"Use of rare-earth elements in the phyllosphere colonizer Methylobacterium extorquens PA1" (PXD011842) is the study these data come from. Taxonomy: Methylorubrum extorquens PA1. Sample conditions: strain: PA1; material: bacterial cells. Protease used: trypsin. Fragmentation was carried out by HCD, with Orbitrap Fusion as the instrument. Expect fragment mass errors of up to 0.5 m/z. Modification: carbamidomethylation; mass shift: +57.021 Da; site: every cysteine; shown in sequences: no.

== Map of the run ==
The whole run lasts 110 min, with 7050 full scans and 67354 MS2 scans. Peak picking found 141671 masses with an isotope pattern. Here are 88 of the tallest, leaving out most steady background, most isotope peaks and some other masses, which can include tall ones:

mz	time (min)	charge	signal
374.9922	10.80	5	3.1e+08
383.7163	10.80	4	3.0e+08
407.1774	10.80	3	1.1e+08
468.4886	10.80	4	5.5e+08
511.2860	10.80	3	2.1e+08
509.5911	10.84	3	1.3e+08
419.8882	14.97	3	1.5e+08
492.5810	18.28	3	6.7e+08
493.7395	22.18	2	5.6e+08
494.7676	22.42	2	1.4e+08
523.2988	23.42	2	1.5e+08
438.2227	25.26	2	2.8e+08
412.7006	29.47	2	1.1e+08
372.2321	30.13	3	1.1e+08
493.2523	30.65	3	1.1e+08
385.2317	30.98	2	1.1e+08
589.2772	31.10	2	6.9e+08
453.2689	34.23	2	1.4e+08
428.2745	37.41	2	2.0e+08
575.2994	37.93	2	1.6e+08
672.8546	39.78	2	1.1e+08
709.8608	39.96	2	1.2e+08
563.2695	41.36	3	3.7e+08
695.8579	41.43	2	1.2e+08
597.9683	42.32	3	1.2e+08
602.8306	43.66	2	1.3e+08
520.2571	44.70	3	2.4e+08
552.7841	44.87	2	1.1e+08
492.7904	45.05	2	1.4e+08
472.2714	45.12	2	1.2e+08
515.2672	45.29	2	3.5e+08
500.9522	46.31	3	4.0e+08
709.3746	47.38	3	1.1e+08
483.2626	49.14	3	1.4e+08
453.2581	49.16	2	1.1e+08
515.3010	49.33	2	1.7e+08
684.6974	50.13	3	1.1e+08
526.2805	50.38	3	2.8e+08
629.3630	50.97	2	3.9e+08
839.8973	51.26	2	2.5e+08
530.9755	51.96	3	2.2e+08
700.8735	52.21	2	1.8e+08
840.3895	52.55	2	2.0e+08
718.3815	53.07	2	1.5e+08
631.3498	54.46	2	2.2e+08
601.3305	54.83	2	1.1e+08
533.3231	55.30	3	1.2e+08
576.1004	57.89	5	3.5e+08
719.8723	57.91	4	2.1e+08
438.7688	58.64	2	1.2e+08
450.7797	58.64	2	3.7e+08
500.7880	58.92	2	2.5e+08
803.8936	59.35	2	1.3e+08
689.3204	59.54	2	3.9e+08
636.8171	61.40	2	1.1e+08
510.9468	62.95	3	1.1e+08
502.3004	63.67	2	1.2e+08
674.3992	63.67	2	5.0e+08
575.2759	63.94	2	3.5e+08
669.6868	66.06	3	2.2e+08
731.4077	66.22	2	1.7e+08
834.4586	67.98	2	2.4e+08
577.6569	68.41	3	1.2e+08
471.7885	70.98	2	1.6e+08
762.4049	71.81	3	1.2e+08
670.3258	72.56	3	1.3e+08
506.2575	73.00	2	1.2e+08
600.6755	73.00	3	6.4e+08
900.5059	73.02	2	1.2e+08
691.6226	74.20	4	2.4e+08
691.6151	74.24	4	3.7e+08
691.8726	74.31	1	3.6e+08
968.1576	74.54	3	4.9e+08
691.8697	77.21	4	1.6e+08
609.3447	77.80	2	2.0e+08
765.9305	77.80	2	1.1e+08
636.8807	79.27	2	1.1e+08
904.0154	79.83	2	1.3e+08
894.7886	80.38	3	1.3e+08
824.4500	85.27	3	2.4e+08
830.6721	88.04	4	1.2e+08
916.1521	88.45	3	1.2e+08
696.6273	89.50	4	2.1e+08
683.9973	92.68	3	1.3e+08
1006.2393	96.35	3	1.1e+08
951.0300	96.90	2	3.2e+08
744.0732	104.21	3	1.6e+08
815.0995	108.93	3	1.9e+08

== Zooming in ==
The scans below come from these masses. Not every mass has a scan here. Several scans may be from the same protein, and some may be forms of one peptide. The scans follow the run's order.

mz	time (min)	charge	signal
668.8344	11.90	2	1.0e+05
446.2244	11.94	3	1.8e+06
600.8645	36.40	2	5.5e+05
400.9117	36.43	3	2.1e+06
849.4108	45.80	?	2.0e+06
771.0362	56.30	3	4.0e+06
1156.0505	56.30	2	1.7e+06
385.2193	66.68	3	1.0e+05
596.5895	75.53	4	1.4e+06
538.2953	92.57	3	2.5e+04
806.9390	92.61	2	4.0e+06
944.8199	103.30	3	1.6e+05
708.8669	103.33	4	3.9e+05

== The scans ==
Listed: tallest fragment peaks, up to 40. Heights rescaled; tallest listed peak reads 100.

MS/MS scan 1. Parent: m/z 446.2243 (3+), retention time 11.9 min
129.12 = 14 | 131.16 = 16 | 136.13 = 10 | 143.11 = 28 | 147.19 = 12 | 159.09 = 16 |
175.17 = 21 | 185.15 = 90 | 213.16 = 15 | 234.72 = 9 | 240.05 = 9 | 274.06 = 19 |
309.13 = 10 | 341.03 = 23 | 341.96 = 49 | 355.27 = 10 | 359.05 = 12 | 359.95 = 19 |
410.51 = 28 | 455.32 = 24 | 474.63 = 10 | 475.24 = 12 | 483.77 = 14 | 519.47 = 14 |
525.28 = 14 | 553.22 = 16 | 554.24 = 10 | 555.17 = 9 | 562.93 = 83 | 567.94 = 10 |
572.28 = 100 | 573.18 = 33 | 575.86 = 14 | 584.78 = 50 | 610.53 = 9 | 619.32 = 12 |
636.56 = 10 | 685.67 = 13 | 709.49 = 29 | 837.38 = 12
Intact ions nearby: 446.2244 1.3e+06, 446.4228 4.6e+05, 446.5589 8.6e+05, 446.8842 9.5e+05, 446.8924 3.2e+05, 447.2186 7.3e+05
Candidate: VISAEQHPNADR (99%)
Explained peaks: 175.17 = y1 +R; 475.24 = y4 +NAD; 572.28 = y5 +P; 709.49 = y6 +H; 355.27 = y6^2+; 837.38 = y7 +Q; 483.77 = y8^2+ +E; 519.47 = y9^2+ +A; 562.93 = y10^2+ +S; 619.32 = y11^2+ +I; 213.16 = b2 +VI; 185.15 = a2; 573.18 = y5 iso1

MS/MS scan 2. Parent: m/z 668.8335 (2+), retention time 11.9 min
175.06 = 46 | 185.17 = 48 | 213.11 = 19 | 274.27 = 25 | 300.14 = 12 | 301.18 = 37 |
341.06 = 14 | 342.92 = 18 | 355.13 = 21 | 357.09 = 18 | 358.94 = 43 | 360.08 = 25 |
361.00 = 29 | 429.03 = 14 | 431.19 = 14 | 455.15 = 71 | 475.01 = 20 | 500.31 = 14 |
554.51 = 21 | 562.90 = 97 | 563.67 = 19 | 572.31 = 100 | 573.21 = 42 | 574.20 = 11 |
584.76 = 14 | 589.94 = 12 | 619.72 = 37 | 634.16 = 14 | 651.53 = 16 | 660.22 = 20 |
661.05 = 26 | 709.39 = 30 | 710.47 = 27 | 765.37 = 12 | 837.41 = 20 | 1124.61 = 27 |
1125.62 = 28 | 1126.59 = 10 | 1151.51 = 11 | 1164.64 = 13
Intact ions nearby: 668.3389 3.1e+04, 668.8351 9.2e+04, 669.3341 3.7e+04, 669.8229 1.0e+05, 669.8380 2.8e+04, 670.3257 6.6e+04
Same neutral mass as scan 1, in a different charge state and at about the same time. Recurring here: that scan's y1, y4, y5, y6, y6^2+, y7, y10^2+ and y11^2+.
Candidate: VISAEQHPNADR (99%)
Explained peaks: 175.06 = y1 +R; 361.00 = y3 +AD; 475.01 = y4 +N; 572.31 = y5 +P; 709.39 = y6 +H; 355.13 = y6^2+; 837.41 = y7 +Q; 1124.61 = y10 +SAE; 562.90 = y10^2+; 619.72 = y11^2+ +I; 213.11 = b2 +VI; 300.14 = b3 +S; 500.31 = b5 +AE; 765.37 = b7 +QH; 185.17 = a2; 573.21 = y5 iso1

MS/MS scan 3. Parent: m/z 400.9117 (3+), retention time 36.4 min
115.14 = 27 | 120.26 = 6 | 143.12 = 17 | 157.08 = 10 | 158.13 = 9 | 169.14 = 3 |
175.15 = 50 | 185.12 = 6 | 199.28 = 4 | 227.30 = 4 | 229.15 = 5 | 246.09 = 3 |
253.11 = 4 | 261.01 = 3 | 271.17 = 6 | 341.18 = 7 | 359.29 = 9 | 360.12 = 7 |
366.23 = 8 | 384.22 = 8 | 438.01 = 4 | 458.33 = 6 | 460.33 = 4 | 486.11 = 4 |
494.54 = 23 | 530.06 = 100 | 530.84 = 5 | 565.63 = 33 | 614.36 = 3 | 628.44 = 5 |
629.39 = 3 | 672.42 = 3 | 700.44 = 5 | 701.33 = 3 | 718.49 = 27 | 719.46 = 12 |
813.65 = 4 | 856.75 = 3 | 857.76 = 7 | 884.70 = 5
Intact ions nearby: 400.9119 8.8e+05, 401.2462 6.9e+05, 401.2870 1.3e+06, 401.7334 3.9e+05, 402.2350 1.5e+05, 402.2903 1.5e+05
Candidate: AAALRPYVIAR (99%)
Explained peaks: 175.15 = y1 +R; 246.09 = y2 +A; 359.29 = y3 +I; 458.33 = y4 +V; 718.49 = y6 +PY; 438.01 = y7^2+ +R; 494.54 = y8^2+ +L; 530.06 = y9^2+ +A; 565.63 = y10^2+ +A; 143.12 = b2 +AA; 157.08 = y1-H2O; 229.15 = y2-NH3; 115.14 = a2; 719.46 = y6 iso1

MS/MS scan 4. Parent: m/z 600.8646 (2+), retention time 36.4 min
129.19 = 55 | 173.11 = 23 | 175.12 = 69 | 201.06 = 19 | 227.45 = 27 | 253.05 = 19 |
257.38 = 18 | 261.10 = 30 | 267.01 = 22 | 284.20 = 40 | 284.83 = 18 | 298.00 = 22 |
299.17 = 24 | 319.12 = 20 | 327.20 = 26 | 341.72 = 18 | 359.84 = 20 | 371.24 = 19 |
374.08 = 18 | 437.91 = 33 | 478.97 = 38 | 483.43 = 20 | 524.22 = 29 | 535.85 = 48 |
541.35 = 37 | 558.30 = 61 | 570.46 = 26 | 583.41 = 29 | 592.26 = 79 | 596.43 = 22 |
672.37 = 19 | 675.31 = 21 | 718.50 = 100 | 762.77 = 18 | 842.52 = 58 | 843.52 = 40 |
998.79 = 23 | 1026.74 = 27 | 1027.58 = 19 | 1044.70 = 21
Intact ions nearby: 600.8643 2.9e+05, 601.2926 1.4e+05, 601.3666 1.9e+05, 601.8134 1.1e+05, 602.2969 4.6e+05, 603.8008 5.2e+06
The same neutral mass as scan 3, at another charge and at about the same time. Recurring here: scan 3's y1, y6 and y7^2+.
Candidate: AAALRPYVIAR (90%)
Explained peaks: 175.12 = y1 +R; 718.50 = y6; 359.84 = y6^2+; 437.91 = y7^2+ +R; 327.20 = b4; 483.43 = b5 +R; 842.52 = b8 +PYV; 1026.74 = b10 +IA; 299.17 = a4; 592.26 = parent-H2O^2+; 843.52 = b8 iso1; 1027.58 = b10 iso1

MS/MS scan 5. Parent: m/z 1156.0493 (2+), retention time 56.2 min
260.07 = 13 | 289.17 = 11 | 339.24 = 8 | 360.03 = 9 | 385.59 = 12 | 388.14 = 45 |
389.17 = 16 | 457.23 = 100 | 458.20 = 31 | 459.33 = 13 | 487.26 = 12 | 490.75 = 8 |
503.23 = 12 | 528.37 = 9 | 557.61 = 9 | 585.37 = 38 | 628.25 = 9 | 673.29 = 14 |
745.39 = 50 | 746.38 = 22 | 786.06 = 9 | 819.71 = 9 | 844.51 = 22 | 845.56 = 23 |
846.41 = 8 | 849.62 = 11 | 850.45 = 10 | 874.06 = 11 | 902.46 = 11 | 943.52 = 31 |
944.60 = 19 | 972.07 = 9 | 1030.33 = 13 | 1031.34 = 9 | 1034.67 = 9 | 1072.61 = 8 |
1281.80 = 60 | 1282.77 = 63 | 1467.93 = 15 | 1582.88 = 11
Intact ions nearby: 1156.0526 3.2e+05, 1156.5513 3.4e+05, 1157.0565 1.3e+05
Candidate: VCQVDAGDGQPLQVVCGAPNAR (99%)
Explained peaks: 457.23 = y4; 528.37 = y5 +A; 585.37 = y6 +G; 745.39 = y7 +C; 844.51 = y8 +V; 943.52 = y9 +V; 1281.80 = y12 +PLQ; 260.07 = b2 +VC; 388.14 = b3 +Q; 487.26 = b4 +V; 673.29 = b6 +DA; 845.56 = b8 +GD; 902.46 = b9 +G; 1030.33 = b10 +Q; 1467.93 = b14; 360.03 = y3 or a3; 389.17 = b3 iso1; 458.20 = y4 iso1; 746.38 = y7 iso1; 846.41 = b8 iso1; 944.60 = y9 iso1; 1031.34 = b10 iso1

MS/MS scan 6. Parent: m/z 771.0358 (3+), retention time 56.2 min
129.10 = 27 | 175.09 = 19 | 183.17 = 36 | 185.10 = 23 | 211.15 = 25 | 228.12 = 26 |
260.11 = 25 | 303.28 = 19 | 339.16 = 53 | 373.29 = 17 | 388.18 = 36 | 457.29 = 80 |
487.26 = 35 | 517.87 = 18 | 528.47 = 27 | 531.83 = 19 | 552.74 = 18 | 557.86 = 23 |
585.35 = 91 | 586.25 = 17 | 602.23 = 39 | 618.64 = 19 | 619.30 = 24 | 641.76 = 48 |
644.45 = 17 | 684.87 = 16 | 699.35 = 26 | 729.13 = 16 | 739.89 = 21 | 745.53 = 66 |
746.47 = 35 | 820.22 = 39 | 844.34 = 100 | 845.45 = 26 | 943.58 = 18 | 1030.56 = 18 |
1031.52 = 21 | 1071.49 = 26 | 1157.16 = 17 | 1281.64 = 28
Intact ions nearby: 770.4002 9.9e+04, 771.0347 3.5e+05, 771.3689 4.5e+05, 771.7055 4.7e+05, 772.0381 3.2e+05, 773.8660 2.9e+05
Same neutral mass as scan 5, at another charge and at about the same time. Recurring here: that scan's b10, y4, y5, y6, y7, y8, y9 and y12.
Candidate: VCQVDAGDGQPLQVVCGAPNAR (99%)
Explained peaks: 175.09 = y1 +R; 457.29 = y4 +PNA; 528.47 = y5 +A; 585.35 = y6 +G; 745.53 = y7 +C; 373.29 = y7^2+; 844.34 = y8 +V; 943.58 = y9 +V; 1071.49 = y10 +Q; 1281.64 = y12 +PL; 641.76 = y12^2+; 820.22 = y16^2+; 260.11 = b2 +VC; 388.18 = b3 +Q; 487.26 = b4 +V; 602.23 = b5 +D; 1030.56 = b10; 684.87 = b13^2+ +PLQ; 228.12 = y2-H2O; 586.25 = y6 iso1; 746.47 = y7 iso1

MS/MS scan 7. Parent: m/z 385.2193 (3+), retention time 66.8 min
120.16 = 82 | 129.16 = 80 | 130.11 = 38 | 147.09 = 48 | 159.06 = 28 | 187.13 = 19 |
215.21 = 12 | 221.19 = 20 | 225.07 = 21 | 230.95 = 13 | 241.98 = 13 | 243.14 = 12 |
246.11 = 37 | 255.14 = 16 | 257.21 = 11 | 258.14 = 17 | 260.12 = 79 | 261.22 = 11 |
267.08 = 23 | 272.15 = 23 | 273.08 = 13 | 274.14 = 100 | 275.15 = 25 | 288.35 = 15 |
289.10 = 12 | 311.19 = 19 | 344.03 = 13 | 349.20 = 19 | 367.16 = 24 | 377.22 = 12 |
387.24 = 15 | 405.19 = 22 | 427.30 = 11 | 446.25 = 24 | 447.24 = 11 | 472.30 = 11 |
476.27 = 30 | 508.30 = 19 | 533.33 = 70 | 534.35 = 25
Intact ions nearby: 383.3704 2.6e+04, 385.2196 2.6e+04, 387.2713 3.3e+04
Candidate: MKFTLSWLK (99%)
Explained peaks: 147.09 = y1 +K; 446.25 = y3 +WL; 533.33 = y4 +S; 267.08 = y4^2+; 508.30 = b4; 311.19 = b5^2+ +L; 129.16 = y1-H2O; 260.12 = b2 or y2; 120.16 = Imm-F; 159.06 = Imm-W; 534.35 = y4 iso1

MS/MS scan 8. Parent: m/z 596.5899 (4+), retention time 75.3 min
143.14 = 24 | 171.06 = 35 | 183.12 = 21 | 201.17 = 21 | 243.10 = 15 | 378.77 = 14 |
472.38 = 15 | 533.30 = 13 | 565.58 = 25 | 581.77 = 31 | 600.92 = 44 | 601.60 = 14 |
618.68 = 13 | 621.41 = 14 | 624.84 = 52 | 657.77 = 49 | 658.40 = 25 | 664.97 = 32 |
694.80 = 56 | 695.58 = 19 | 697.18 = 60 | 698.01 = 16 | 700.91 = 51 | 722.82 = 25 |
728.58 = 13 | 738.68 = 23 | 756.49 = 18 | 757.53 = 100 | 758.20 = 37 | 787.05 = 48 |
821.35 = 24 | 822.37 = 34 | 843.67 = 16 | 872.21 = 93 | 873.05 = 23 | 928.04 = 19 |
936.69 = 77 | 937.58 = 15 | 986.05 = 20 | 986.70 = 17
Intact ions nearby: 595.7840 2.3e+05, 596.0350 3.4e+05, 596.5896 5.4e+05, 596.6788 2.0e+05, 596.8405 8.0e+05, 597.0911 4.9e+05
Candidate: IGLEVEGIEDKAAALRPYVIAR (50%); or IGLEVEGLEDKAAALRPYVIAR (50%)
Explained peaks (best match): 621.41 = y5; 565.58 = y10^2+; 600.92 = y11^2+ +A; 664.97 = y12^2+ +K; 722.82 = y13^2+ +D; 787.05 = y14^2+ +E; 843.67 = y15^2+ +I; 872.21 = y16^2+ +G; 581.77 = y16^3+; 936.69 = y17^2+ +E; 624.84 = y17^3+; 986.05 = y18^2+ +V; 657.77 = y18^3+; 700.91 = y19^3+ +E; 738.68 = y20^3+ +L; 757.53 = y21^3+ +G; 171.06 = b2 +IG; 143.14 = a2

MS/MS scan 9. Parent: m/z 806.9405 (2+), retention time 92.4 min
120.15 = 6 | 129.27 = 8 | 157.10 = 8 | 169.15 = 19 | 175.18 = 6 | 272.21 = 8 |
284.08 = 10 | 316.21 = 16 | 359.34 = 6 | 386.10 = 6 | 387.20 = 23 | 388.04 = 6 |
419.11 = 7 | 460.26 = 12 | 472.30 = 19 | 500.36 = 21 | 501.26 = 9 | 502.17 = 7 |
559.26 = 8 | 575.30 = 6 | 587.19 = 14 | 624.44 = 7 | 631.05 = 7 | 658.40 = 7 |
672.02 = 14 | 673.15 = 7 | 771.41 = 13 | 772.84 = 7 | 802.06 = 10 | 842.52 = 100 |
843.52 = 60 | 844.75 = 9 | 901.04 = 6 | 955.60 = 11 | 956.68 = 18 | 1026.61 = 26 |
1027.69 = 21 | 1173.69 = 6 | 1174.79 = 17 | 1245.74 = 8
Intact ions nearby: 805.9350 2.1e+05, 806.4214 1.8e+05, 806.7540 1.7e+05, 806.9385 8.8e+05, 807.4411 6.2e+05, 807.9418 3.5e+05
Candidate: GVDPAFALPGLDLATR (99%)
Explained peaks: 175.18 = y1 +R; 460.26 = y4 +LAT; 575.30 = y5 +D; 842.52 = y8 +PGL; 955.60 = y9 +L; 1026.61 = y10 +A; 1173.69 = y11 +F; 157.10 = b2 +GV; 272.21 = b3 +D; 587.19 = b6 +PAF; 658.40 = b7 +A; 771.41 = b8 +L; 129.27 = a2; 559.26 = a6; 120.15 = Imm-F; 843.52 = y8 iso1; 1027.69 = y10 iso1

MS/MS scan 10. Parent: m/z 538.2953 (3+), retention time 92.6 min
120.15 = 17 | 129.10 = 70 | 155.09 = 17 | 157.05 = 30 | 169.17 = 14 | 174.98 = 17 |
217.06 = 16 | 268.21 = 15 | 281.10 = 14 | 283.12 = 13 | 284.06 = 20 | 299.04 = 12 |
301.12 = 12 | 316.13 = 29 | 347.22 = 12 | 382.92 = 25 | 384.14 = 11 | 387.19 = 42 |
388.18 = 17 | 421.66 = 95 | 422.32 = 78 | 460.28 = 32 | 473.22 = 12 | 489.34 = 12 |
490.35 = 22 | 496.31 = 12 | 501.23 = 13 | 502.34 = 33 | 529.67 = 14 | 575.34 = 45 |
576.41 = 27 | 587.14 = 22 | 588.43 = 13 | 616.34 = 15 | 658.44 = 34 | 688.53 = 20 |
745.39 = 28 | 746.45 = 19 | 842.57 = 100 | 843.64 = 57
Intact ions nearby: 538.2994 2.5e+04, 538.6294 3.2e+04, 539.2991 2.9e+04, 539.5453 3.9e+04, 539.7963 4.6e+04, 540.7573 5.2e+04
The same neutral mass as scan 9, in a different charge state and at about the same time. Shared peaks include that scan's b2, b7, y1, y4, y5 and y8.
Candidate: GVDPAFALPGLDLATR (99%)
Explained peaks: 174.98 = y1 +R; 347.22 = y3 +AT; 460.28 = y4 +L; 575.34 = y5 +D; 688.53 = y6 +L; 745.39 = y7 +G; 842.57 = y8 +P; 421.66 = y8^2+; 157.05 = b2 +GV; 658.44 = b7; 129.10 = a2; 587.14 = b6 or y11^2+; 120.15 = Imm-F; 843.64 = y8 iso1

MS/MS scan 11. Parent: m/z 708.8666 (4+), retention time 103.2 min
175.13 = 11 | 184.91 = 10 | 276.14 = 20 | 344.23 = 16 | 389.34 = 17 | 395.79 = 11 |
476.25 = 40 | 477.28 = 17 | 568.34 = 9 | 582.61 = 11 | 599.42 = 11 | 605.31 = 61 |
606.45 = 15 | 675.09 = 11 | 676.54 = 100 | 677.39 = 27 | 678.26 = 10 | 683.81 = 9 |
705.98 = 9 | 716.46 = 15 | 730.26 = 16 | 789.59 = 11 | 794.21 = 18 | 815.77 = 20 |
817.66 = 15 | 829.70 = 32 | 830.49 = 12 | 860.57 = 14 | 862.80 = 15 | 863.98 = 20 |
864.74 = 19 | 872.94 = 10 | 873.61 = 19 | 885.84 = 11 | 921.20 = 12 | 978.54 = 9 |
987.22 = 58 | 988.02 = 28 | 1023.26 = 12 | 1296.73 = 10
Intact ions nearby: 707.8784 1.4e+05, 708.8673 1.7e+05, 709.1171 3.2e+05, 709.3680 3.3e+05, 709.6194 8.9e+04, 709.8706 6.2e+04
Candidate: FTLSWLKDHLDTEASLDAIAESLTR (99%)
Explained peaks: 175.13 = y1 +R; 276.14 = y2 +T; 389.34 = y3 +L; 476.25 = y4 +S; 605.31 = y5 +E; 676.54 = y6 +A; 789.59 = y7 +I; 860.57 = y8 +A; 794.21 = b13^2+; 829.70 = b14^2+ +A; 872.94 = b15^2+ +S; 582.61 = b15^3+; 987.22 = b17^2+ +LD; 815.77 = b22^3+; 344.23 = b3-H2O; 863.98 = b15-H2O^2+; 477.28 = y4 iso1; 606.45 = y5 iso1; 677.39 = y6 iso1

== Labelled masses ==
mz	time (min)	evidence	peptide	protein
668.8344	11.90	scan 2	VISAEQHPNADR	pheT
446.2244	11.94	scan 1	VISAEQHPNADR	pheT
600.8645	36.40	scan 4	AAALRPYVIAR	pheT
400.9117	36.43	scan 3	AAALRPYVIAR	pheT
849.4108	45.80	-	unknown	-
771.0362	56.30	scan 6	VCQVDAGDGQPLQVVCGAPNAR	pheT
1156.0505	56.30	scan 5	VCQVDAGDGQPLQVVCGAPNAR	pheT
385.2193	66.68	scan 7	MKFTLSWLK	pheT
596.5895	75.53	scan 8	IGLEVEGIEDKAAALRPYVIAR (I or L uncertain)	pheT
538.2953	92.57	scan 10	GVDPAFALPGLDLATR	a variant or close relative of pheT
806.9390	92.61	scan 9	GVDPAFALPGLDLATR	a variant or close relative of pheT
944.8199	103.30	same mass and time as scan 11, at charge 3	FTLSWLKDHLDTEASLDAIAESLTR	pheT
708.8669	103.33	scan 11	FTLSWLKDHLDTEASLDAIAESLTR	pheT

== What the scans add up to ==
- Scans 1, 2, 3, 4, 5, 6, 7, 8, 9, 10 and 11: 7 peptides of Phenylalanine--tRNA ligase beta subunit (pheT, A0AAX3WMI9, Methylorubrum extorquens) or of its close relatives.